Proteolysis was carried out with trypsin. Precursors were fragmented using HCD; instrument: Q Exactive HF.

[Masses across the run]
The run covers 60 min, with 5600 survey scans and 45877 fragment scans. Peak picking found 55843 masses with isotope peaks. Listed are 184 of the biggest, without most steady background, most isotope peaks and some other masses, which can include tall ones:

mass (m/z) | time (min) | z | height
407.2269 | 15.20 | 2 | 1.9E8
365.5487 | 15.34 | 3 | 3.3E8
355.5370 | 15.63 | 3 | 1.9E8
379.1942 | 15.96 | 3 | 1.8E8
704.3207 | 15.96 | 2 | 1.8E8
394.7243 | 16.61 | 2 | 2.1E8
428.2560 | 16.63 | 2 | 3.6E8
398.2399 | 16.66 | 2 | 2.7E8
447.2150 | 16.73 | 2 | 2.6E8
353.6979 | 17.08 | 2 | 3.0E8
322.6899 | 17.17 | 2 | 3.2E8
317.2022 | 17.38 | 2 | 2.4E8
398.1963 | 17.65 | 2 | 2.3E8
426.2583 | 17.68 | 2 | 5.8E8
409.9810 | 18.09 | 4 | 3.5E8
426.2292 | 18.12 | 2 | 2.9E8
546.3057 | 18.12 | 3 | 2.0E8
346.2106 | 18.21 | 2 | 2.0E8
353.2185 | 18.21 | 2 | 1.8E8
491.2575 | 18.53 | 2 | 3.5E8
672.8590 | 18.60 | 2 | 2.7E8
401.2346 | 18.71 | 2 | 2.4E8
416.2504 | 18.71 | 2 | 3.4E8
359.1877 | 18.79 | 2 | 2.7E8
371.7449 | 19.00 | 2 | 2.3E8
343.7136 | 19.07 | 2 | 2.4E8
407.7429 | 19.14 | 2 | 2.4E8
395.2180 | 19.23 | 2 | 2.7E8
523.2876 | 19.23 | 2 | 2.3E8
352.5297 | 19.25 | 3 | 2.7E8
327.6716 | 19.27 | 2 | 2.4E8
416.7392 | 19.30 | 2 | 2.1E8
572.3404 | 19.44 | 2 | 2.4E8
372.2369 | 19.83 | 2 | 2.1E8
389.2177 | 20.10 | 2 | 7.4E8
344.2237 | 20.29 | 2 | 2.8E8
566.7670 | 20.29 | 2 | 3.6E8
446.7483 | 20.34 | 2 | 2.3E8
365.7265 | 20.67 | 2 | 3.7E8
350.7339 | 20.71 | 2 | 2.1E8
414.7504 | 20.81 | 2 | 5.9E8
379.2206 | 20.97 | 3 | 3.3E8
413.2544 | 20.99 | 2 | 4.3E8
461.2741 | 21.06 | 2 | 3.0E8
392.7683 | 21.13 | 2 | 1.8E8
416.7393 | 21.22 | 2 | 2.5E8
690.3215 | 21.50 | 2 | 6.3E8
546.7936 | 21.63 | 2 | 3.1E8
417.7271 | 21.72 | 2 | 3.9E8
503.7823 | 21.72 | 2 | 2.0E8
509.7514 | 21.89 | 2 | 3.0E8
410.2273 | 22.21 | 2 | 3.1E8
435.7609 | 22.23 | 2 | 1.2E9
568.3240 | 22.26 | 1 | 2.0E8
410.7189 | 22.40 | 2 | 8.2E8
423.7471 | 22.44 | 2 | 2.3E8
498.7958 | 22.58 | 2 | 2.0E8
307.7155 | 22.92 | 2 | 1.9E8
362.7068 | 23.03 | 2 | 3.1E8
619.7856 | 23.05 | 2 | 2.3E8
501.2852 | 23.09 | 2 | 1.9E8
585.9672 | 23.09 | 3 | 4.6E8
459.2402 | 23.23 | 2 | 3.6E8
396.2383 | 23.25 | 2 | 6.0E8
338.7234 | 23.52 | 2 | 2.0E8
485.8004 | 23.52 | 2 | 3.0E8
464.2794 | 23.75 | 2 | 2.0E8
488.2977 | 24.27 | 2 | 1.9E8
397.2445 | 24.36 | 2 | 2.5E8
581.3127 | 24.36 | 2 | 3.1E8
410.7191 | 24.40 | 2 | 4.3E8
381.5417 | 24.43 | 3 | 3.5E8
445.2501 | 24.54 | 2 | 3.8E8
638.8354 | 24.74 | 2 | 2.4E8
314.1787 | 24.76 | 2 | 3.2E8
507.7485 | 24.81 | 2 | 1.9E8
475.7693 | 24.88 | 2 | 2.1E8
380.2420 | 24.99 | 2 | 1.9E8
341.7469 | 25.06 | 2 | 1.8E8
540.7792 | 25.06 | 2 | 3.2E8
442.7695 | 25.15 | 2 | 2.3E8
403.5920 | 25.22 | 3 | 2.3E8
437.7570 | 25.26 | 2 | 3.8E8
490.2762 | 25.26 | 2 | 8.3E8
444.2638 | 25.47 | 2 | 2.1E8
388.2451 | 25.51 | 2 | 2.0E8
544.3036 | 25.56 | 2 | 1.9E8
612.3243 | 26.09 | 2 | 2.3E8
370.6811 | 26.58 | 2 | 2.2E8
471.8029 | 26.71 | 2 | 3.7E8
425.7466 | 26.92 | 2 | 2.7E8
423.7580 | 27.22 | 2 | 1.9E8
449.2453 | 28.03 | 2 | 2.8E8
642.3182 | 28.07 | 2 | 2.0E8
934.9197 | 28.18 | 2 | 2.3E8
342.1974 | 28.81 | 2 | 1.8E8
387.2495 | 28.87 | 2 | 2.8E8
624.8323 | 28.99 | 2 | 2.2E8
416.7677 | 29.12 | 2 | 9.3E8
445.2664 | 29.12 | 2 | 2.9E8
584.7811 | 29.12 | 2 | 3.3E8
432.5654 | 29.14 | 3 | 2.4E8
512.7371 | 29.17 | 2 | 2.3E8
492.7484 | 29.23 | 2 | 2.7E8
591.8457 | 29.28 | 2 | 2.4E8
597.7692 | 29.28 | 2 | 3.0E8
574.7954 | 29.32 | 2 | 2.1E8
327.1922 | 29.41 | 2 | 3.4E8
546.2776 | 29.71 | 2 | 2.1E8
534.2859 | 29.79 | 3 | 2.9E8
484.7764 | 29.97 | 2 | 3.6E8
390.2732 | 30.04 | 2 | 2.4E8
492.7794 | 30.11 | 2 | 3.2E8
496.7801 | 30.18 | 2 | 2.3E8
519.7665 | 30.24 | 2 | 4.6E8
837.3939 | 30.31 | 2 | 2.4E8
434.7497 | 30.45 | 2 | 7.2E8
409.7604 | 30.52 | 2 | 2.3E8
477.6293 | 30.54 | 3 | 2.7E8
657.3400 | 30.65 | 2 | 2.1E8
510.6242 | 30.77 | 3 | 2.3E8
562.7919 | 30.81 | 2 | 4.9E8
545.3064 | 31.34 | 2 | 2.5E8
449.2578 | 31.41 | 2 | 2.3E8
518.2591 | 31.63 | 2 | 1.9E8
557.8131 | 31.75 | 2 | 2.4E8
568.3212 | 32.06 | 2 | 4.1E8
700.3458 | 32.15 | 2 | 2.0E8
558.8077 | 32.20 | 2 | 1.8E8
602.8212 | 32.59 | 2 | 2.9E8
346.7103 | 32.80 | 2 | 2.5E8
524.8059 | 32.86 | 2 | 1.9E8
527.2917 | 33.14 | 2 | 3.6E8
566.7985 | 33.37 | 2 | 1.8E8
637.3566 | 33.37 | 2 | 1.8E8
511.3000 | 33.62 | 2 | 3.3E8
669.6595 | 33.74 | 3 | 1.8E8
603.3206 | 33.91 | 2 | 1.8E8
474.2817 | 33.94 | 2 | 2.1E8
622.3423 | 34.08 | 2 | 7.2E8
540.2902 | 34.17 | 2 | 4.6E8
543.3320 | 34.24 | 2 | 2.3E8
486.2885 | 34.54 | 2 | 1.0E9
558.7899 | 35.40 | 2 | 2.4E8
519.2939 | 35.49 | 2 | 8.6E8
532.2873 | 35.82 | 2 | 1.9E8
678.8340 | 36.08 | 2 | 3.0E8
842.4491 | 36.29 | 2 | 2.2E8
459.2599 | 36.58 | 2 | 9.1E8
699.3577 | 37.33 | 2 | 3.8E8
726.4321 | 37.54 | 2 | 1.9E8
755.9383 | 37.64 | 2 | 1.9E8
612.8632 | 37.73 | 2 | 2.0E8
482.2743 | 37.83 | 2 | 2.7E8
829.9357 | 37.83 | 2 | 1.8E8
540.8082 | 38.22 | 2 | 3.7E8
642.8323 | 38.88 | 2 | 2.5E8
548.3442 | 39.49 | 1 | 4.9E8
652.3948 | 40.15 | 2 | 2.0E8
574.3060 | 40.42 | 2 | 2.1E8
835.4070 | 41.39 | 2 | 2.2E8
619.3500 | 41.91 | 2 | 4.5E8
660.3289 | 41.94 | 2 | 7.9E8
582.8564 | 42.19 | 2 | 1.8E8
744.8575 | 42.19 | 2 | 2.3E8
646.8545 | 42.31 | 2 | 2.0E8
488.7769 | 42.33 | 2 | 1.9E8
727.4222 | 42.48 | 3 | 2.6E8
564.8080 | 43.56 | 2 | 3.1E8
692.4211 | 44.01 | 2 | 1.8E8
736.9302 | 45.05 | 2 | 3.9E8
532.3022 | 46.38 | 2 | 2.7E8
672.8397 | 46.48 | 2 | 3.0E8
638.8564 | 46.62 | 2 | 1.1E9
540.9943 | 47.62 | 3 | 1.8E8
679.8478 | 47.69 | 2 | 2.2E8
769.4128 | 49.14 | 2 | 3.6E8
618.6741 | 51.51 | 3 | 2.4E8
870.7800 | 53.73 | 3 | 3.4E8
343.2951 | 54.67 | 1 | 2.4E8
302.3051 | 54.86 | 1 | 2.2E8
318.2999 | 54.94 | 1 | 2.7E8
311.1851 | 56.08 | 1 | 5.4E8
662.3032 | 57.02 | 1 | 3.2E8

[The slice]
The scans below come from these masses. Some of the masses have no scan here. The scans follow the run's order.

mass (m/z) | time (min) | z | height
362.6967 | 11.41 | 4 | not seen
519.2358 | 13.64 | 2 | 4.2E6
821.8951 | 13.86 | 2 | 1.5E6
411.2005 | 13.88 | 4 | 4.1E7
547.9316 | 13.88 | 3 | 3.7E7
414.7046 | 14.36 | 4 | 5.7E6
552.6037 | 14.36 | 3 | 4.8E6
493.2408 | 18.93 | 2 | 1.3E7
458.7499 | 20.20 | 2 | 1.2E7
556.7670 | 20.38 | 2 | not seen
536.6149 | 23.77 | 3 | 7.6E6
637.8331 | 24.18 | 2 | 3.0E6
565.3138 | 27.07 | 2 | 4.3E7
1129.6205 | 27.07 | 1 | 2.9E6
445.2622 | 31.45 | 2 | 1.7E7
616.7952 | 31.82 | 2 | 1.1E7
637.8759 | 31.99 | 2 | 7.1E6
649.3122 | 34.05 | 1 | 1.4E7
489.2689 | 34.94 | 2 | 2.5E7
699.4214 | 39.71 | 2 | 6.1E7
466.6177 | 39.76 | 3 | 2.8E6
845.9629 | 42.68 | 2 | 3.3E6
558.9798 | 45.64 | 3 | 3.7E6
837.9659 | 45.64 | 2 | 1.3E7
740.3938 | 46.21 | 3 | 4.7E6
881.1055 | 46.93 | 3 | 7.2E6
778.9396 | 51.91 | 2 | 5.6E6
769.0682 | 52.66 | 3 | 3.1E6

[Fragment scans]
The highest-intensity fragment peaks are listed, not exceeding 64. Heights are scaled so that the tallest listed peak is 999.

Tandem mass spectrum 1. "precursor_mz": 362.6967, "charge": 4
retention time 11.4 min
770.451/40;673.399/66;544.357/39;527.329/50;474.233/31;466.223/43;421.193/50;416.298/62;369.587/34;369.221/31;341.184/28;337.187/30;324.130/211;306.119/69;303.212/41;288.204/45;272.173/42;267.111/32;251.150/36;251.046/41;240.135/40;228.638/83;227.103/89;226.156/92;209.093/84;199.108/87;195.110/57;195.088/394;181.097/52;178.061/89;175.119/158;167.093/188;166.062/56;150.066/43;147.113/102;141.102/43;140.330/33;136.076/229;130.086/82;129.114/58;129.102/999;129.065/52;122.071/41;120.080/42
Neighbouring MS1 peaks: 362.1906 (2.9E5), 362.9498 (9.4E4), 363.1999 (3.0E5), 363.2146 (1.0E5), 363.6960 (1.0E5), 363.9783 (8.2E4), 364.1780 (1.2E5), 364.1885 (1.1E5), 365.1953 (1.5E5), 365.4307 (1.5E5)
Likeliest peptide: GHEPKEPEQLRK (almost certain, 99%)
Peak labels:
* 129.102 = y1-H2O
* 129.114 = Imm-R
* 130.086 = y1-NH3
* 147.113 = y1
* 167.093 = a2
* 195.088 = b2
* 303.212 = y2
* 306.119 = b3-H2O
* 324.130 = b3
* 416.298 = y3
* 527.329 = y4-NH3
* 544.357 = y4
* 673.399 = y5
* 770.451 = y6

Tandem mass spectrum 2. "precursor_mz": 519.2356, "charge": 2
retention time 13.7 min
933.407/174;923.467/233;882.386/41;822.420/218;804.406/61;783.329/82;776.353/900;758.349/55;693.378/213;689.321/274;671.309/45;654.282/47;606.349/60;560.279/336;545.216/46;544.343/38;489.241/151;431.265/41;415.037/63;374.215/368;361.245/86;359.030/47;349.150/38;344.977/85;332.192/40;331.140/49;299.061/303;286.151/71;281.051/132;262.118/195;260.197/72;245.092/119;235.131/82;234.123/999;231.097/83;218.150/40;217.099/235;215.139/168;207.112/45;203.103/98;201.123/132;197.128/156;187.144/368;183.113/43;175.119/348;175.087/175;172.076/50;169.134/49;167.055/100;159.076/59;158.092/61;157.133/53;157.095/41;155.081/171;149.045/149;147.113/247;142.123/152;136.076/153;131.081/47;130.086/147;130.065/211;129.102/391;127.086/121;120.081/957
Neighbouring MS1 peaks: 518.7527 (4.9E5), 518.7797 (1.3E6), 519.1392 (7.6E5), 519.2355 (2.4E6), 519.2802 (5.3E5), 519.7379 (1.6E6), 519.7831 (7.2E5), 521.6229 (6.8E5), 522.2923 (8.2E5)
Likeliest peptide: NFSEADAQR (almost certain, 99%)
Peak labels:
* 120.081 = Imm-F
* 158.092 = y1-NH3
* 175.119 = y1
* 234.123 = a2
* 245.092 = b2-NH3
* 262.118 = b2
* 286.151 = y2-NH3
* 331.140 = b3-H2O
* 349.150 = b3
* 374.215 = y3
* 489.241 = y4
* 560.279 = y5
* 671.309 = y6-H2O
* 689.321 = y6
* 758.349 = y7-H2O
* 776.353 = y7

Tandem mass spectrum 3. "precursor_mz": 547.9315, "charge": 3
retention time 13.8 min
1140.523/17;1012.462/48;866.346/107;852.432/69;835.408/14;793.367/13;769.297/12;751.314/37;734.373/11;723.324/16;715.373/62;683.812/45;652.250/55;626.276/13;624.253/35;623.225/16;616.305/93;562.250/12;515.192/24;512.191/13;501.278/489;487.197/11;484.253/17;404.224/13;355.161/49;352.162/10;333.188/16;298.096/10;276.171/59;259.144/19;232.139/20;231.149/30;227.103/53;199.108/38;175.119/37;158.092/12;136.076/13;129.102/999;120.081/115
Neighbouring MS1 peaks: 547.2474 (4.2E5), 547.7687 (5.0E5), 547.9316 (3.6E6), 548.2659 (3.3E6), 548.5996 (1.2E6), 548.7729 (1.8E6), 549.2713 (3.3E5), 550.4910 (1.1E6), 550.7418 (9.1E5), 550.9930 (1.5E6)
Likeliest peptide: FKPEQC[Carbamidomethyl]HVDPATGR (almost certain, 99%)
Peak labels:
* 120.081 = Imm-F
* 158.092 = y1-NH3
* 175.119 = y1
* 199.108 = internal PE-CO
* 227.103 = internal PE
* 232.139 = y2
* 259.144 = b2-NH3
* 276.171 = b2
* 298.096 = internal C[Carbamidomethyl]H
* 333.188 = y3
* 352.162 = internal HVD
* 355.161 = internal PEQ
* 404.224 = y4
* 484.253 = b4-H2O
* 501.278 = y5
* 512.191 = internal C[Carbamidomethyl]HVD
* 515.192 = internal PEQC[Carbamidomethyl]
* 562.250 = b9-H2O++
* 616.305 = y6
* 626.276 = y11-H2O++
* 652.250 = internal PEQC[Carbamidomethyl]H
* 683.812 = y12++
* 715.373 = y7
* 751.314 = internal PEQC[Carbamidomethyl]HV
* 835.408 = y8-NH3
* 852.432 = y8
* 1012.462 = y9
* 1140.523 = y10

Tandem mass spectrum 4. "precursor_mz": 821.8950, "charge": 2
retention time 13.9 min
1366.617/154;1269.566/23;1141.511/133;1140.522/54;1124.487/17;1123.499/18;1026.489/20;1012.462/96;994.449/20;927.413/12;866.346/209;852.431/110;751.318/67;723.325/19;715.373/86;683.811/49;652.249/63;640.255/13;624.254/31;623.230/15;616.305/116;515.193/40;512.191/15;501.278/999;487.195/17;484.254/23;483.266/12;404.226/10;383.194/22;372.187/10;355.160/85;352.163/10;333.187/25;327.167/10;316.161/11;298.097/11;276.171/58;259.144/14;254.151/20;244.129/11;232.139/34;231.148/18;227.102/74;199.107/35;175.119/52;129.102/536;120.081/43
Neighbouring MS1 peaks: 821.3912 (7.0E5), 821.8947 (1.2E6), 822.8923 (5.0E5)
Likeliest peptide: FKPEQC[Carbamidomethyl]HVDPATGR via the M+1 peak (almost certain, 99%)
Peak labels:
* 120.081 = Imm-F
* 175.119 = y1
* 199.107 = internal PE-CO
* 227.102 = internal PE
* 232.139 = y2
* 259.144 = b2-NH3
* 276.171 = b2
* 298.097 = internal C[Carbamidomethyl]H
* 316.161 = y3-NH3
* 327.167 = internal PATG
* 333.187 = y3
* 352.163 = internal HVD
* 355.160 = internal PEQ
* 383.194 = internal VDPA
* 404.226 = y4
* 483.266 = y5-H2O
* 484.254 = b4-H2O
* 501.278 = y5
* 512.191 = internal C[Carbamidomethyl]HVD
* 515.193 = internal PEQC[Carbamidomethyl]
* 616.305 = y6
* 652.249 = internal PEQC[Carbamidomethyl]H
* 683.811 = y12++
* 715.373 = y7
* 751.318 = internal PEQC[Carbamidomethyl]HV
* 852.431 = y8
* 927.413 = b7
* 994.449 = y9-H2O
* 1012.462 = y9
* 1026.489 = b8
* 1123.499 = b9-H2O
* 1124.487 = b9-NH3
* 1140.522 = y10
* 1141.511 = b9
* 1269.566 = y11
* 1366.617 = y12

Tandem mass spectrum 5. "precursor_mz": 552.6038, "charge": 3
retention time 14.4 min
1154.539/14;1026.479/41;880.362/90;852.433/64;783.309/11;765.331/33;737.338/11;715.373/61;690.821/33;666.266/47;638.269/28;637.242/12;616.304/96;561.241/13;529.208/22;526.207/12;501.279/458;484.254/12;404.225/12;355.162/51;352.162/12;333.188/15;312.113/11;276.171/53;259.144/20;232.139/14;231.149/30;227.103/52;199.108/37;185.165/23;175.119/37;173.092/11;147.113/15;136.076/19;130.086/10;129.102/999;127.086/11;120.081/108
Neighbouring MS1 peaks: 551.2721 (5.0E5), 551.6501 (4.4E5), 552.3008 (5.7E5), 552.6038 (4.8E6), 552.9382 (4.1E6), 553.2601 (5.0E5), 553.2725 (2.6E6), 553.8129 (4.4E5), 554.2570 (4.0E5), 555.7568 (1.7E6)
Relative to scan 3, this peptide measures about 14.02 Da heavier. Shared peaks include that scan's y1, y2, y3, y4, y5, y6, y7 and y8. Moved by the same mass, divided by the ion's charge: that scan's y9 to 1026.479, y10 to 1154.539, y12++ to 690.821.
Likeliest peptide: FKPEQC[Propionamide]HVDPATGR (highly likely, 90%)
Peak labels:
* 120.081 = Imm-F
* 175.119 = y1
* 232.139 = y2
* 259.144 = b2-NH3
* 276.171 = b2
* 333.188 = y3
* 352.162 = internal HVD
* 355.162 = internal PEQ
* 404.225 = y4
* 484.254 = b4-H2O
* 501.279 = y5
* 526.207 = internal C[Propionamide]HVD
* 529.208 = internal PEQC[Propionamide]
* 616.304 = y6
* 666.266 = internal PEQC[Propionamide]H
* 690.821 = y12++
* 715.373 = y7
* 765.331 = internal PEQC[Propionamide]HV
* 852.433 = y8
* 1026.479 = y9
* 1154.539 = y10

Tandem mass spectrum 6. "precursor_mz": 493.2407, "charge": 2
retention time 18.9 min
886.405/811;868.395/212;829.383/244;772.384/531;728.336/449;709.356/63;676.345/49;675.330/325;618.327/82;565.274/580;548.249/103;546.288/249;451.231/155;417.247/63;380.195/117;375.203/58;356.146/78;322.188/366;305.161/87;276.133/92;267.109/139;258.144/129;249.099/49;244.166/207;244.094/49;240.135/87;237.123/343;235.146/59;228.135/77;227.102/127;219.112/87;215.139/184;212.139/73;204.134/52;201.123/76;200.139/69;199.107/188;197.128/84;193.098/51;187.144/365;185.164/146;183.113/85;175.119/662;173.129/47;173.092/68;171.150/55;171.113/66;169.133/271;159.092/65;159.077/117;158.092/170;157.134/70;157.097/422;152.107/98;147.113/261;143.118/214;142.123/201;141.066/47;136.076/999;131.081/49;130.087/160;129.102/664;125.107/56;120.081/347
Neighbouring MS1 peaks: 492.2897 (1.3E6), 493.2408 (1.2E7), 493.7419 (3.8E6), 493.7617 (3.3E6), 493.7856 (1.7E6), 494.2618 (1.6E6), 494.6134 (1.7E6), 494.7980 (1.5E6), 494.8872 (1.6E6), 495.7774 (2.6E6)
Likeliest peptide: VGTYNEFR (almost certain, 99%)
Peak labels:
* 120.081 = Imm-F
* 129.102 = a2
* 131.081 = internal GT-CO
* 136.076 = Imm-Y
* 141.066 = internal GT-H2O
* 157.097 = b2
* 158.092 = y1-NH3
* 159.077 = internal GT
* 175.119 = y1
* 240.135 = b3-H2O
* 244.094 = internal NE
* 258.144 = b3
* 305.161 = y2-NH3
* 322.188 = y2
* 451.231 = y3
* 548.249 = y4-NH3
* 565.274 = y4
* 728.336 = y5
* 829.383 = y6
* 868.395 = y7-H2O
* 886.405 = y7

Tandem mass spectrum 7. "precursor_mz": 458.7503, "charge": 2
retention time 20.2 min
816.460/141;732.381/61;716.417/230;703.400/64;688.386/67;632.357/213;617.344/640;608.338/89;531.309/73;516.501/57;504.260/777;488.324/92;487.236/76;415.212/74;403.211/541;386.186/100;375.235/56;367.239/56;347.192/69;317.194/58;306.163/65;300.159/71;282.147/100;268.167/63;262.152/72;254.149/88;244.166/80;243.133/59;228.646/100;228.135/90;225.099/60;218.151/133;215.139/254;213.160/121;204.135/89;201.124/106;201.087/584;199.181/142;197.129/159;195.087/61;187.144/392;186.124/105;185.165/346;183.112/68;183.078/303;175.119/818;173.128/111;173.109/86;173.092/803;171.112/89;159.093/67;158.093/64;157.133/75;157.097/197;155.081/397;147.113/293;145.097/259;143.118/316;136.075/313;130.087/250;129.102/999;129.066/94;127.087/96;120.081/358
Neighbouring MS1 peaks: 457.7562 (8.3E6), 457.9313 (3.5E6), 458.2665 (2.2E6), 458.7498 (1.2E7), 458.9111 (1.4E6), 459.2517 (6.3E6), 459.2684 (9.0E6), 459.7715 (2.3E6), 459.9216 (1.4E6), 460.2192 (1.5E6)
Likeliest peptide: EAVITPMR (highly likely, 95%)
Peak labels:
* 158.093 = y1-NH3
* 173.092 = a2
* 175.119 = y1
* 183.078 = b2-H2O
* 201.087 = b2
* 282.147 = b3-H2O
* 300.159 = b3
* 306.163 = y2
* 386.186 = y3-NH3
* 403.211 = y3
* 487.236 = y4-NH3
* 504.260 = y4
* 617.344 = y5
* 716.417 = y6

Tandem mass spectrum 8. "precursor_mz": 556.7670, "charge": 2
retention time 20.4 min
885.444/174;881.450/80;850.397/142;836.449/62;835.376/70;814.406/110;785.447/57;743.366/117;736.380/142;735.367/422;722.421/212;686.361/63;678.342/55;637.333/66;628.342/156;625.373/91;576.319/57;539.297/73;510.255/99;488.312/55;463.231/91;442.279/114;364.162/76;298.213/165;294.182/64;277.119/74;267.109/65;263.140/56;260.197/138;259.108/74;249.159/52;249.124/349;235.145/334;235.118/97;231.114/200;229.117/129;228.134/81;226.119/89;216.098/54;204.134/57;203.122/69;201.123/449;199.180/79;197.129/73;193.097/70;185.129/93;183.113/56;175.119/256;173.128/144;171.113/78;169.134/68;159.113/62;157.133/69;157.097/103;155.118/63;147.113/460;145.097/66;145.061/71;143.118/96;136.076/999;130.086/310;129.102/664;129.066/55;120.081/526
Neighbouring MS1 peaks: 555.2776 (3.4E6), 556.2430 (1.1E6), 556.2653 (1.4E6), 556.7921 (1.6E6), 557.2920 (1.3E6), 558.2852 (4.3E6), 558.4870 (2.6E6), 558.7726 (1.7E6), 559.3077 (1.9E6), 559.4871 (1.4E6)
Likeliest peptide: VYDPQSFEK (highly likely, 95%)
Peak labels:
* 120.081 = Imm-F
* 129.102 = y1-H2O
* 130.086 = y1-NH3
* 136.076 = Imm-Y
* 147.113 = y1
* 235.145 = a2
* 263.140 = b2
* 510.255 = y4
* 735.367 = y6
* 850.397 = y7

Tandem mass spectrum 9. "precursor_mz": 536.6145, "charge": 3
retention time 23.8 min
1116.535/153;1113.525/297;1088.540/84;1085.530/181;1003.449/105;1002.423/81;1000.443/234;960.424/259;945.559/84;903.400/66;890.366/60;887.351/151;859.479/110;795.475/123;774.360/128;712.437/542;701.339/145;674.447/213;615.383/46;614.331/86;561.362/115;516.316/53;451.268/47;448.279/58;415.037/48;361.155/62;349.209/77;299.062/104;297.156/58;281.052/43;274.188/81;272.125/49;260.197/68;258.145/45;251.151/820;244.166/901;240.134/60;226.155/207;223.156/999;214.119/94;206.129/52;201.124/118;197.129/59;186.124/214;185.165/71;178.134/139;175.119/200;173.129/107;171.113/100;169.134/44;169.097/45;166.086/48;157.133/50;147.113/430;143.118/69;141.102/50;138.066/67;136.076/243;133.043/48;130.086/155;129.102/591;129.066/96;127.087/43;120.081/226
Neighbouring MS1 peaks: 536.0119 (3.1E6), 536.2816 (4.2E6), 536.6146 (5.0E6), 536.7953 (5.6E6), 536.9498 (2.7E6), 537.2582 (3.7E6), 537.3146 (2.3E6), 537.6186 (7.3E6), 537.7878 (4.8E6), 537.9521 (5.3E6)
Likeliest peptide: HLPEEMRDEIIPK via the M+1 peak (more likely than not, 70%)
Peak labels:
* 129.102 = y1-H2O
* 130.086 = y1-NH3
* 147.113 = y1
* 223.156 = a2
* 226.155 = y2-H2O
* 244.166 = y2
* 251.151 = b2

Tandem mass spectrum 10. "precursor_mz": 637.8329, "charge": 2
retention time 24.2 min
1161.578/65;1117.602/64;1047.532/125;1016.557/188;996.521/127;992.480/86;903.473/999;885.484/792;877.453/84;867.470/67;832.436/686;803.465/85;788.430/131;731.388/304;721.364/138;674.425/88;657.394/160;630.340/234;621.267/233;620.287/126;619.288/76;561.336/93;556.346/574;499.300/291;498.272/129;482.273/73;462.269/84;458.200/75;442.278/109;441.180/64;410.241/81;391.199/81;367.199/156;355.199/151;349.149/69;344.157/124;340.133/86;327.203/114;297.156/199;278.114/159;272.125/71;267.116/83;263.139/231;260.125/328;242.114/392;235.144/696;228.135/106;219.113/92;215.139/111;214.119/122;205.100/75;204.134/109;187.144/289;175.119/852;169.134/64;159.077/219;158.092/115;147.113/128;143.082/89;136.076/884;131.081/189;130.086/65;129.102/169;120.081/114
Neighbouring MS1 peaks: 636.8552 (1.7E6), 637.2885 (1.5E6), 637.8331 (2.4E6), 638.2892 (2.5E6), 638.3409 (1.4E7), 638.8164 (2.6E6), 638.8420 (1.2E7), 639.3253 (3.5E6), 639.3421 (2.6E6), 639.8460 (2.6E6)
Likeliest peptide: INDEELVTVSR (highly likely, 90%)
Peak labels:
* 158.092 = y1-NH3
* 175.119 = y1
* 228.135 = b2
* 462.269 = y4
* 561.336 = y5
* 657.394 = y6-NH3
* 674.425 = y6
* 803.465 = y7
* 1047.532 = y9
* 1161.578 = y10

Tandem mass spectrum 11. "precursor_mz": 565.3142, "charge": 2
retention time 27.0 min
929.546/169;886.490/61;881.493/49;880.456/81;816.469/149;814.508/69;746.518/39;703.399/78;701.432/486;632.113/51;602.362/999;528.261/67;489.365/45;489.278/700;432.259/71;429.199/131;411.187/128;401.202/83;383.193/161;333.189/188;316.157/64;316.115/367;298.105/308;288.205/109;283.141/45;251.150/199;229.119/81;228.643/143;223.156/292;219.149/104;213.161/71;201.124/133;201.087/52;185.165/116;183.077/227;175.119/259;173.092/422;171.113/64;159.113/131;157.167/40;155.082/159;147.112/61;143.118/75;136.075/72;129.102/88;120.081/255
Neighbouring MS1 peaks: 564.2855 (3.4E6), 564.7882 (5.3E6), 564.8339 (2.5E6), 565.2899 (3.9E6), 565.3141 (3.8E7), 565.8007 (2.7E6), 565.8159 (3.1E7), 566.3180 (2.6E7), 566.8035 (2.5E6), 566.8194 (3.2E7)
Likeliest peptide: EADLVIGVGTR (almost certain, 99%)
Peak labels:
* 143.118 = internal IG-CO
* 171.113 = internal IG
* 173.092 = a2
* 175.119 = y1
* 183.077 = b2-H2O
* 185.165 = internal LV-CO
* 201.087 = b2
* 201.124 = internal DL-CO
* 213.161 = internal LV
* 229.119 = internal DL
* 298.105 = b3-H2O
* 316.115 = b3
* 333.189 = y3
* 401.202 = a4
* 411.187 = b4-H2O
* 429.199 = b4
* 432.259 = y4
* 489.278 = y5
* 602.362 = y6
* 701.432 = y7
* 929.546 = y9

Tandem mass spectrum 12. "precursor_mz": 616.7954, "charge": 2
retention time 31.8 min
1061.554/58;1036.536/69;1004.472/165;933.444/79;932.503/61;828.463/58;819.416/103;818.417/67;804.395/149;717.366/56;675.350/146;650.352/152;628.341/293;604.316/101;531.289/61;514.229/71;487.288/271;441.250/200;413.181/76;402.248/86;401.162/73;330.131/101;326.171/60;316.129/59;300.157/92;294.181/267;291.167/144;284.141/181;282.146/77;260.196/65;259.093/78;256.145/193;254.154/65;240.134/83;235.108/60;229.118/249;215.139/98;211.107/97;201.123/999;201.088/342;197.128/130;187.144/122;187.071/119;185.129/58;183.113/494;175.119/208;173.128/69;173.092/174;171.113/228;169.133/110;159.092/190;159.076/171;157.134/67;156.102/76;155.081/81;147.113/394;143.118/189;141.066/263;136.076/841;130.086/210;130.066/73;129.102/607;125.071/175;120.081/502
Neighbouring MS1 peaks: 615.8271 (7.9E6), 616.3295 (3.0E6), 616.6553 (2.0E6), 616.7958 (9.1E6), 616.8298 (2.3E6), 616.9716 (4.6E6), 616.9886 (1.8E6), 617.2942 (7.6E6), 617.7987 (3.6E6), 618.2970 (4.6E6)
Likeliest peptide: EVAEEAYFFK (almost certain, 99%)
Peak labels:
* 120.081 = Imm-F
* 129.102 = y1-H2O
* 130.086 = y1-NH3
* 136.076 = Imm-Y
* 143.118 = internal VA-CO
* 147.113 = y1
* 171.113 = internal VA
* 173.092 = internal AE-CO
* 201.088 = internal AE
* 201.123 = a2
* 211.107 = b2-H2O
* 229.118 = b2
* 235.108 = internal AY
* 259.093 = internal EE
* 282.146 = b3-H2O
* 294.181 = y2
* 300.157 = b3
* 330.131 = internal AEE
* 441.250 = y3
* 604.316 = y4
* 675.350 = y5
* 804.395 = y6
* 933.444 = y7
* 1004.472 = y8
Probably mixed in: LSAENSAIYASLPEGVAR, charge 3, m/z 616.65; its peaks: y1 175.119, y4 402.248, y5 531.289, y6 628.341, y8 828.463

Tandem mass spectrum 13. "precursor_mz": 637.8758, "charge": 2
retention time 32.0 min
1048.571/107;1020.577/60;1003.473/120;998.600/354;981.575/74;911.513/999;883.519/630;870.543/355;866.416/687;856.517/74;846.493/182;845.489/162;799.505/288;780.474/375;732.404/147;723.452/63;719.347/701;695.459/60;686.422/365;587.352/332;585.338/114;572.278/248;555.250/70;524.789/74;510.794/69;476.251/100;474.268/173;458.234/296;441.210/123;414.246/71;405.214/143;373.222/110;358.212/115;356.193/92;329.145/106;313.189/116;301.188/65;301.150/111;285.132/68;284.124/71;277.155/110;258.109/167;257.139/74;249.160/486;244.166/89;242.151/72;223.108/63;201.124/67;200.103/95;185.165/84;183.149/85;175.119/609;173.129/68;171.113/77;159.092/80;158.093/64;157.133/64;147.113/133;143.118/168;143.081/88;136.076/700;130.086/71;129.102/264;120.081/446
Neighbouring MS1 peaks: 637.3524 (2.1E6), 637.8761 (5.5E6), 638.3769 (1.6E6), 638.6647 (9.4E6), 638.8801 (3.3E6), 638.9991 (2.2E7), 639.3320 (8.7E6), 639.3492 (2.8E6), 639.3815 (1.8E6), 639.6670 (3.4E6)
Likeliest peptide: YIQALVLTPTR (almost certain, 99%)
Peak labels:
* 136.076 = Imm-Y
* 158.093 = y1-NH3
* 175.119 = y1
* 249.160 = a2
* 277.155 = b2
* 313.189 = internal IQA
* 356.193 = y3-NH3
* 373.222 = y3
* 405.214 = b3
* 474.268 = y4
* 476.251 = b4
* 587.352 = y5
* 686.422 = y6
* 799.505 = y7
* 870.543 = y8
* 981.575 = b9-H2O
* 998.600 = y9
Probably mixed in: AADAVLFGAVGGPK, charge 2, m/z 636.85; its peaks: b2 143.081, y1 147.113, y2 244.166, b3 258.109, y3 301.188, b4 329.145, y4 358.212, y7 585.338, y8 732.404, y9 845.489

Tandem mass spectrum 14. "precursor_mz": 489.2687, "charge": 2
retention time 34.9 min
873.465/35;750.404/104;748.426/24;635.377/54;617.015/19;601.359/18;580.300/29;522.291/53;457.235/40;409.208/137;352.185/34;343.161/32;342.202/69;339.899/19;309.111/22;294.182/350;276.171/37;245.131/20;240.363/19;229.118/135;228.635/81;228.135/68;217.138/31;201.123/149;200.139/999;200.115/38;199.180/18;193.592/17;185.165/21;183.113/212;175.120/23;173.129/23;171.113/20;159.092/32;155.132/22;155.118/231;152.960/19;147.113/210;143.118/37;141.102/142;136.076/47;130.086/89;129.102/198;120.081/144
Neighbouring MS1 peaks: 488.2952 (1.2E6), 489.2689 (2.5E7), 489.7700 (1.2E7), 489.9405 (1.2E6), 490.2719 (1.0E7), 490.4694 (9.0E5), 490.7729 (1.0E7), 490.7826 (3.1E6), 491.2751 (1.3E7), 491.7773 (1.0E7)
Likeliest peptide: NIDLIDFK (almost certain, 99%)
Peak labels:
* 120.081 = Imm-F
* 129.102 = y1-H2O
* 130.086 = y1-NH3
* 147.113 = y1
* 200.139 = a2
* 201.123 = internal ID-CO
* 228.135 = b2
* 229.118 = internal ID
* 276.171 = y2-H2O
* 294.182 = y2
* 342.202 = internal IDL
* 343.161 = b3
* 409.208 = y3
* 522.291 = y4
* 635.377 = y5
* 750.404 = y6

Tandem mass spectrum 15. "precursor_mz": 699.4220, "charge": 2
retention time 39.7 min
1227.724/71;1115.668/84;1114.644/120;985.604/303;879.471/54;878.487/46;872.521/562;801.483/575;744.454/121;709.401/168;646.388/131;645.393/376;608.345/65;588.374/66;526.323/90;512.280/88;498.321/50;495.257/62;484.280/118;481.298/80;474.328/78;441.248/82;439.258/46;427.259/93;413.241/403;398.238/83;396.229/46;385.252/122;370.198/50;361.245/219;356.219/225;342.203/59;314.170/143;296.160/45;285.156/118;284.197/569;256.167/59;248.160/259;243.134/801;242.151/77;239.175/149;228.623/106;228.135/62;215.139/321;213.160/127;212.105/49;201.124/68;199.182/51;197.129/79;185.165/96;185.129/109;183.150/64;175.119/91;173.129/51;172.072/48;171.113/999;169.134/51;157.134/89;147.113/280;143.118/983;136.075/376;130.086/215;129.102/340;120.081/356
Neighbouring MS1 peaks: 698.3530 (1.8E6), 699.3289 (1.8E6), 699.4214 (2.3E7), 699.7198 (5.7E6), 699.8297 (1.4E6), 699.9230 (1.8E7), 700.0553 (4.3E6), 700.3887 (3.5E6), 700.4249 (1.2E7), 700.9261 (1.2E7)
Likeliest peptide: AVLELAGVGNILTK (almost certain, 99%)
Peak labels:
* 129.102 = y1-H2O
* 130.086 = y1-NH3
* 143.118 = a2
* 147.113 = y1
* 157.134 = internal LA-CO
* 171.113 = b2
* 172.072 = internal GN
* 185.129 = internal LA
* 185.165 = internal VL-CO
* 197.129 = internal LT-H2O
* 213.160 = internal VL
* 215.139 = internal LT
* 228.135 = internal NI
* 242.151 = internal LAG
* 243.134 = internal LE
* 248.160 = y2
* 284.197 = b3
* 285.156 = internal GNI
* 296.160 = internal ELA-H2O
* 314.170 = internal ELA
* 342.203 = internal VLE
* 356.219 = internal LEL
* 361.245 = y3
* 398.238 = internal GNIL
* 413.241 = b4
* 474.328 = y4
* 526.323 = b5
* 588.374 = y5
* 645.393 = y6
* 744.454 = y7
* 801.483 = y8
* 872.521 = y9
* 985.604 = y10
* 1114.644 = y11
* 1227.724 = y12

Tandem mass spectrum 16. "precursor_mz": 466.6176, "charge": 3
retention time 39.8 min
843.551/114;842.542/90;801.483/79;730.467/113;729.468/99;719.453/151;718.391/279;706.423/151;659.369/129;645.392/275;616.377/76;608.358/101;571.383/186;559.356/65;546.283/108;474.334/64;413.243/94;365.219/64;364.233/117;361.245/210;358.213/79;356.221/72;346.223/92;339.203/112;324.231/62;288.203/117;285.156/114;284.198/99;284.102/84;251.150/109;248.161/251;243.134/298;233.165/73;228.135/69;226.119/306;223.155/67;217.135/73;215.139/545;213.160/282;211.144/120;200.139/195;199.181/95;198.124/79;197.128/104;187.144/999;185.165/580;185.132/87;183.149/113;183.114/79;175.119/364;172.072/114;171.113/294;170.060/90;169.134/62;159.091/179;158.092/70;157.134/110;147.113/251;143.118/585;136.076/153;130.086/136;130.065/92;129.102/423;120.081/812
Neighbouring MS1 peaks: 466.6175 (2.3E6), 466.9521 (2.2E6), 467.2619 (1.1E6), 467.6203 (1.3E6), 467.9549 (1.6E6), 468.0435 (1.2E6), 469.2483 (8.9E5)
Same neutral mass as scan 15, at another charge and at about the same time. Recurring here: scan 15's b3, b4, y1, y2, y3, y4, y6 and y8.
Likeliest peptide: AVLELAGVGNILTK (almost certain, 99%)
Peak labels:
* 129.102 = y1-H2O
* 130.086 = y1-NH3
* 143.118 = a2
* 147.113 = y1
* 171.113 = b2
* 228.135 = internal AGV
* 248.161 = y2
* 284.198 = b3
* 285.156 = internal GNI
* 356.221 = internal LEL
* 361.245 = y3
* 413.243 = b4
* 474.334 = y4
* 645.392 = y6
* 801.483 = y8

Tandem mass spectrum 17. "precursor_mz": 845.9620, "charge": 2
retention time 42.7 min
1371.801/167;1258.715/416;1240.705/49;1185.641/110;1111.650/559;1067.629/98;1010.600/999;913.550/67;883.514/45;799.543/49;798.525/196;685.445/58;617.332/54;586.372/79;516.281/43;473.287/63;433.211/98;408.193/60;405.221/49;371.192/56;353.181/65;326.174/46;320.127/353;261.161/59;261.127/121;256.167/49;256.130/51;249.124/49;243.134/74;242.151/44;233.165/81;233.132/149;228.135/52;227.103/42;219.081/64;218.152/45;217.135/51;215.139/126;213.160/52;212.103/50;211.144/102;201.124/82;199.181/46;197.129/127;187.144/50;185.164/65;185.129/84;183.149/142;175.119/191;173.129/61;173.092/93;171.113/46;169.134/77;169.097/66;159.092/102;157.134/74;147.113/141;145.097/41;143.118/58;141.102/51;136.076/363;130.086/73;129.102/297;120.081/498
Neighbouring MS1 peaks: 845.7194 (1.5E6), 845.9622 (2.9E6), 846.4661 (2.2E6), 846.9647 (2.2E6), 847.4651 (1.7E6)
Likeliest peptide: TAM[Oxidation]LFTPDLVLAQVR (almost certain, 99%)
Peak labels:
* 120.081 = Imm-F
* 145.097 = a2
* 157.134 = internal LA-CO
* 173.092 = b2
* 175.119 = y1
* 185.129 = internal LA
* 185.164 = internal LV-CO
* 213.160 = internal LV
* 219.081 = internal AM[Oxidation]
* 228.135 = internal QV
* 233.132 = internal M[Oxidation]L-CO
* 233.165 = internal LF-CO
* 249.124 = internal FT
* 256.130 = b3-CH4SO
* 261.127 = internal M[Oxidation]L
* 261.161 = internal LF
* 320.127 = b3
* 326.174 = internal PDL
* 408.193 = internal M[Oxidation]LF
* 433.211 = b4
* 473.287 = y4
* 516.281 = b5-CH4SO
* 586.372 = y5
* 617.332 = b6-CH4SO
* 685.445 = y6
* 798.525 = y7
* 913.550 = y8
* 1010.600 = y9
* 1111.650 = y10
* 1240.705 = y11-H2O
* 1258.715 = y11
* 1371.801 = y12

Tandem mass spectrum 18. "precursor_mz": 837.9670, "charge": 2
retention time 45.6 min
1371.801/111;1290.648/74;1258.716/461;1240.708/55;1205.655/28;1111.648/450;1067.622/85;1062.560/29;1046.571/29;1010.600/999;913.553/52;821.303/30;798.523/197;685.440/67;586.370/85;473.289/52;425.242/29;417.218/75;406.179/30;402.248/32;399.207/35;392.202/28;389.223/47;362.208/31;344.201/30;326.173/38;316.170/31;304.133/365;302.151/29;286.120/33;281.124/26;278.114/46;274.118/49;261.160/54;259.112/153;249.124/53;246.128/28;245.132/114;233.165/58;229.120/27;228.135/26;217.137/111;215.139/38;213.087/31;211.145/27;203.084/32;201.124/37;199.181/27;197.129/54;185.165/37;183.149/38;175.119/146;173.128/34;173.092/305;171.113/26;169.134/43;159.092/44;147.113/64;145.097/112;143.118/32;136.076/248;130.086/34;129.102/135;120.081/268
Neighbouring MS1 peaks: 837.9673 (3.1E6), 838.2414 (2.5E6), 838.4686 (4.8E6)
Relative to scan 17, the neutral mass is about 15.99 Da lighter. The peaks in common include that scan's y5, y6, y7, y8, y9, y10, y11 and y12. Moved by the same mass: that scan's b3 to 304.133, b4 to 417.218.
Likeliest peptide: TAMLFTPDLVLAQVR (almost certain, 99%)
Peak labels:
* 120.081 = Imm-F
* 145.097 = a2
* 173.092 = b2
* 175.119 = y1
* 201.124 = internal DL-CO
* 203.084 = internal AM
* 213.087 = internal PD
* 217.137 = internal ML-CO
* 228.135 = internal QV
* 229.120 = internal DL
* 233.165 = internal LF-CO
* 245.132 = internal ML
* 249.124 = internal FT
* 261.160 = internal LF
* 286.120 = b3-H2O
* 304.133 = b3
* 316.170 = internal AML
* 326.173 = internal PDL
* 362.208 = internal LFT
* 389.223 = a4
* 392.202 = internal MLF
* 399.207 = b4-H2O
* 402.248 = y3
* 417.218 = b4
* 425.242 = internal PDLV
* 473.289 = y4
* 586.370 = y5
* 685.440 = y6
* 798.523 = y7
* 913.553 = y8
* 1010.600 = y9
* 1111.648 = y10
* 1240.708 = y11-H2O
* 1258.716 = y11
* 1371.801 = y12

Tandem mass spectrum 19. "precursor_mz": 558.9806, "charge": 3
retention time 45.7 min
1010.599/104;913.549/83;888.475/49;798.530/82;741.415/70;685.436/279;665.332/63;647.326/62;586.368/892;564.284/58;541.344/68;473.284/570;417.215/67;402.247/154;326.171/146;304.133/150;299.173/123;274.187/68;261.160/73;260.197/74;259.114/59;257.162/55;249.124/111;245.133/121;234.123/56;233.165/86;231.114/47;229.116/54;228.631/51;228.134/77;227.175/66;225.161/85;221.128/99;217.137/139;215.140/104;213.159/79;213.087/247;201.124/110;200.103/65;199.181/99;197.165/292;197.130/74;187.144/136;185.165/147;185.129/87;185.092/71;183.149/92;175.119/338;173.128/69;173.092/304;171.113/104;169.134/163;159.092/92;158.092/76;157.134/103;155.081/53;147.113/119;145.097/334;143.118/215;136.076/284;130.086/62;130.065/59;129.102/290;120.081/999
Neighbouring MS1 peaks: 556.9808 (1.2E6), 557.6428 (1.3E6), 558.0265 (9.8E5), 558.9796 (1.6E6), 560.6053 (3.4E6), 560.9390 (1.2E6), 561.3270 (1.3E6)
The same neutral mass as scan 18, at another charge and at about the same time. Recurring here: scan 18's b4, y1, y3, y4, y5, y6, y8 and y9.
Likeliest peptide: TAMLFTPDLVLAQVR (almost certain, 99%)
Peak labels:
* 120.081 = Imm-F
* 145.097 = a2
* 155.081 = b2-H2O
* 157.134 = internal LA-CO
* 158.092 = y1-NH3
* 173.092 = b2
* 175.119 = y1
* 185.092 = internal PD-CO
* 185.129 = internal LA
* 185.165 = internal LV-CO
* 200.103 = internal AQ
* 213.087 = internal PD
* 213.159 = internal LV
* 217.137 = internal ML-CO
* 221.128 = internal FT-CO
* 228.134 = internal QV
* 228.631 = y4-NH3++
* 231.114 = internal FT-H2O
* 233.165 = internal LF-CO
* 245.133 = internal ML
* 249.124 = internal FT
* 257.162 = y2-NH3
* 261.160 = internal LF
* 274.187 = y2
* 299.173 = internal AQV
* 304.133 = b3
* 326.171 = internal PDL
* 402.247 = y3
* 417.215 = b4
* 473.284 = y4
* 564.284 = b5
* 586.368 = y5
* 647.326 = b6-H2O
* 665.332 = b6
* 685.436 = y6
* 913.549 = y8
* 1010.599 = y9

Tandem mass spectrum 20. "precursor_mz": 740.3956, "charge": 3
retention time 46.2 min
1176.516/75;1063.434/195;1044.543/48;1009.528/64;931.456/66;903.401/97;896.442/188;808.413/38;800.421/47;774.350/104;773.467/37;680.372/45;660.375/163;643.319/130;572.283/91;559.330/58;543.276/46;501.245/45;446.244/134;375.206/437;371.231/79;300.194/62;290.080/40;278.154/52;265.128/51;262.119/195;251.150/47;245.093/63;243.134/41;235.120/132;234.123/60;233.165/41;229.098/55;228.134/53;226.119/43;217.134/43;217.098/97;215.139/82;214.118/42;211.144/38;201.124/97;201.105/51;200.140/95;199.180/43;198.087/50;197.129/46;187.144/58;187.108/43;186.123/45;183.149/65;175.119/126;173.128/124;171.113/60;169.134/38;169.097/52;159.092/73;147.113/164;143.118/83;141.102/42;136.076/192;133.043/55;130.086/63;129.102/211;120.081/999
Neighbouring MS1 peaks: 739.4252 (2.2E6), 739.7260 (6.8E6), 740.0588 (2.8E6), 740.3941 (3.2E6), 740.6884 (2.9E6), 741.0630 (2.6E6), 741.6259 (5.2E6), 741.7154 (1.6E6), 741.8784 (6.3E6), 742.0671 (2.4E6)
Likeliest peptide: FNLFPHMTVLENITLAPMK via the M+3 peak (highly likely, 90%)
Peak labels:
* 120.081 = Imm-F
* 129.102 = y1-H2O
* 130.086 = y1-NH3
* 147.113 = y1
* 234.123 = a2
* 245.093 = b2-NH3
* 262.119 = b2
* 278.154 = y2
* 375.206 = b3
* 446.244 = y4
* 559.330 = y5
* 660.375 = y6
* 773.467 = y7

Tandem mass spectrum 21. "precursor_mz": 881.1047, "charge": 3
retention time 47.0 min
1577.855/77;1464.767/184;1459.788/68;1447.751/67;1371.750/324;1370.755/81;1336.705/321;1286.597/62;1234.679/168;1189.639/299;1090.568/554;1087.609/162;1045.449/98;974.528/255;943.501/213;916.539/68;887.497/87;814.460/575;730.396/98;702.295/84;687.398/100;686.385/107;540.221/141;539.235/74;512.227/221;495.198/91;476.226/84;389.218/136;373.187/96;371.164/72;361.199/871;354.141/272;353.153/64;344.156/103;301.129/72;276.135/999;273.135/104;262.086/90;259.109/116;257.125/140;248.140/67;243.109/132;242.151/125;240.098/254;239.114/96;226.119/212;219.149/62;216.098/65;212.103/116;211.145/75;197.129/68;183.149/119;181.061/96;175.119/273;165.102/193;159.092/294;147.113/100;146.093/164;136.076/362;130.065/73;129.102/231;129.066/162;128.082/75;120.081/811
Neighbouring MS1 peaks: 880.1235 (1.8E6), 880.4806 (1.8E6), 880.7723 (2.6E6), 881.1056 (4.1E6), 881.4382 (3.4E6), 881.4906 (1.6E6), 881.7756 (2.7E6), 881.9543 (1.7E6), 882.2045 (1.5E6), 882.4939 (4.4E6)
Likeliest peptide: QQNWYTNQLQFVFEPLKDWR via the M+1 peak (almost certain, 99%)
Peak labels:
* 120.081 = Imm-F
* 136.076 = Imm-Y
* 159.092 = Imm-W
* 175.119 = y1
* 183.149 = internal PL-CO
* 211.145 = internal PL
* 216.098 = internal TN
* 239.114 = b2-H2O
* 240.098 = b2-NH3
* 242.151 = internal QL
* 243.109 = internal QN
* 248.140 = internal QF-CO
* 257.125 = b2
* 273.135 = internal NW-CO
* 276.135 = internal QF
* 301.129 = internal NW
* 344.156 = internal TNQ
* 354.141 = b3-NH3
* 361.199 = y2
* 371.164 = b3
* 389.218 = internal LQF
* 476.226 = y3
* 539.235 = b4-H2O
* 540.221 = b4-NH3
* 702.295 = b5-H2O
* 814.460 = y6
* 943.501 = y7
* 1045.449 = b8-H2O
* 1090.568 = y8
* 1189.639 = y9
* 1286.597 = b10-H2O
* 1336.705 = y10
* 1447.751 = y11-NH3
* 1464.767 = y11
* 1577.855 = y12

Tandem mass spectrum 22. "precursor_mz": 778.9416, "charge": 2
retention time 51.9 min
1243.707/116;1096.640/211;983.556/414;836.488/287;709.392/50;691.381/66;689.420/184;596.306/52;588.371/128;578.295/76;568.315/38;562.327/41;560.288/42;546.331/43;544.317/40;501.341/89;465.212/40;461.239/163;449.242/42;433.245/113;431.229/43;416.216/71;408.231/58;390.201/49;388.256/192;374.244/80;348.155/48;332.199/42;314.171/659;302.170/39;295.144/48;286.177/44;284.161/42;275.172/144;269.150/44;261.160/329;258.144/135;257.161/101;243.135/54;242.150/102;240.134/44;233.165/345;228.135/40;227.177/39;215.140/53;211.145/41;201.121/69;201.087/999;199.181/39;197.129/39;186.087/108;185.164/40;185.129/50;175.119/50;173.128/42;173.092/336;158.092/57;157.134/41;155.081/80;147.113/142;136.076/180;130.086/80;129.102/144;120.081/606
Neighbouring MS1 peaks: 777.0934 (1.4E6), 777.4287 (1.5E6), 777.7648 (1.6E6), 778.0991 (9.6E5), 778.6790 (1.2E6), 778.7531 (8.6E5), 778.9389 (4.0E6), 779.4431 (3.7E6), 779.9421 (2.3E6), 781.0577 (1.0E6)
Likeliest peptide: AELFLFFTSLLQK (almost certain, 99%)
Peak labels:
* 120.081 = Imm-F
* 129.102 = y1-H2O
* 130.086 = y1-NH3
* 147.113 = y1
* 173.092 = a2
* 199.181 = internal LL-CO
* 201.087 = b2
* 215.140 = internal EL-CO
* 227.177 = internal LL
* 233.165 = internal LF-CO
* 242.150 = internal LQ
* 243.135 = internal EL
* 257.161 = y2-H2O
* 258.144 = y2-NH3
* 261.160 = internal LF
* 275.172 = y2
* 284.161 = internal TSL-H2O
* 286.177 = a3
* 295.144 = internal FF
* 302.170 = internal TSL
* 314.171 = b3
* 374.244 = internal LFL
* 388.256 = y3
* 390.201 = internal ELF
* 408.231 = internal FLF
* 433.245 = a4
* 449.242 = internal FTSL
* 461.239 = b4
* 501.341 = y4
* 588.371 = y5
* 689.420 = y6
* 836.488 = y7
* 983.556 = y8
* 1096.640 = y9
* 1243.707 = y10

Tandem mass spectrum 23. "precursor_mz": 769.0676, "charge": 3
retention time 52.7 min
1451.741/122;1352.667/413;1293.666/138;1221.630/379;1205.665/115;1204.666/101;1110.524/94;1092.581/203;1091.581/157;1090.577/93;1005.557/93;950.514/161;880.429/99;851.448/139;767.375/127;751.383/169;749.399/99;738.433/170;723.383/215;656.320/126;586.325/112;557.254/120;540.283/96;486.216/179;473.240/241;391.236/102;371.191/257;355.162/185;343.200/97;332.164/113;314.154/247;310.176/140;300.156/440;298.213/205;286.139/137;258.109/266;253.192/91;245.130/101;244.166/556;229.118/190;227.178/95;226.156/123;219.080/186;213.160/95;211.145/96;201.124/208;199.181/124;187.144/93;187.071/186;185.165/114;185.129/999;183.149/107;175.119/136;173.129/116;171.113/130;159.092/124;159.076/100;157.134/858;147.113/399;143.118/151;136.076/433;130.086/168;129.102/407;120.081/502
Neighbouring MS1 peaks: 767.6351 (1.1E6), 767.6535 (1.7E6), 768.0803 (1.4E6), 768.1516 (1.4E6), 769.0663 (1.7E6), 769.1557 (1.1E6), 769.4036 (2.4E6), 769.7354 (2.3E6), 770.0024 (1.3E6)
Likeliest peptide: LAIADALDAVMGDVVQHIYYK (almost certain, 99%)
Peak labels:
* 129.102 = y1-H2O
* 130.086 = y1-NH3
* 136.076 = Imm-Y
* 147.113 = y1
* 157.134 = a2
* 185.129 = b2
* 258.109 = internal ADA
* 286.139 = internal DAV
* 298.213 = b3
* 300.156 = internal IAD
* 310.176 = y2
* 371.191 = internal AIAD
* 473.240 = y3
* 586.325 = y4
* 723.383 = y5
* 851.448 = y6
* 950.514 = y7
* 1221.630 = y10
* 1352.667 = y11
* 1451.741 = y12

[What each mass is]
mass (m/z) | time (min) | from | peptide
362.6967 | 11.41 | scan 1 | GHEPKEPEQLRK
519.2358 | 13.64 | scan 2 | NFSEADAQR
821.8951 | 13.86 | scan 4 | FKPEQC[Carbamidomethyl]HVDPATGR via the M+1 peak
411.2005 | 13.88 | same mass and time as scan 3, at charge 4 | FKPEQC[Carbamidomethyl]HVDPATGR
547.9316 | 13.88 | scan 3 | FKPEQC[Carbamidomethyl]HVDPATGR
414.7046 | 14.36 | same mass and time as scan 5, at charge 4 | FKPEQC[Propionamide]HVDPATGR
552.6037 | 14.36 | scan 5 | FKPEQC[Propionamide]HVDPATGR
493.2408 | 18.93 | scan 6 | VGTYNEFR
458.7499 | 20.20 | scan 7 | EAVITPMR
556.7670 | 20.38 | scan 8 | VYDPQSFEK
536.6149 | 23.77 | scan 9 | HLPEEMRDEIIPK via the M+1 peak (uncertain)
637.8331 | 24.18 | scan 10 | INDEELVTVSR
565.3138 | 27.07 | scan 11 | EADLVIGVGTR
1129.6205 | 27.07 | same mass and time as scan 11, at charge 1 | EADLVIGVGTR
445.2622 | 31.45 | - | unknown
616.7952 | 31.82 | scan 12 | EVAEEAYFFK
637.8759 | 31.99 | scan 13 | YIQALVLTPTR
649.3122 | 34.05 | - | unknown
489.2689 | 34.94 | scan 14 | NIDLIDFK
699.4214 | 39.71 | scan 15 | AVLELAGVGNILTK
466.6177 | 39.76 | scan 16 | AVLELAGVGNILTK
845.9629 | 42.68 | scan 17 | TAM[Oxidation]LFTPDLVLAQVR
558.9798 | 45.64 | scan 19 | TAMLFTPDLVLAQVR
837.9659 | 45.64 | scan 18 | TAMLFTPDLVLAQVR
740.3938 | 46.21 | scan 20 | FNLFPHMTVLENITLAPMK via the M+3 peak
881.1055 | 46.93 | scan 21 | QQNWYTNQLQFVFEPLKDWR via the M+1 peak
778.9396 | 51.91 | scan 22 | AELFLFFTSLLQK
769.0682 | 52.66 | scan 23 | LAIADALDAVMGDVVQHIYYK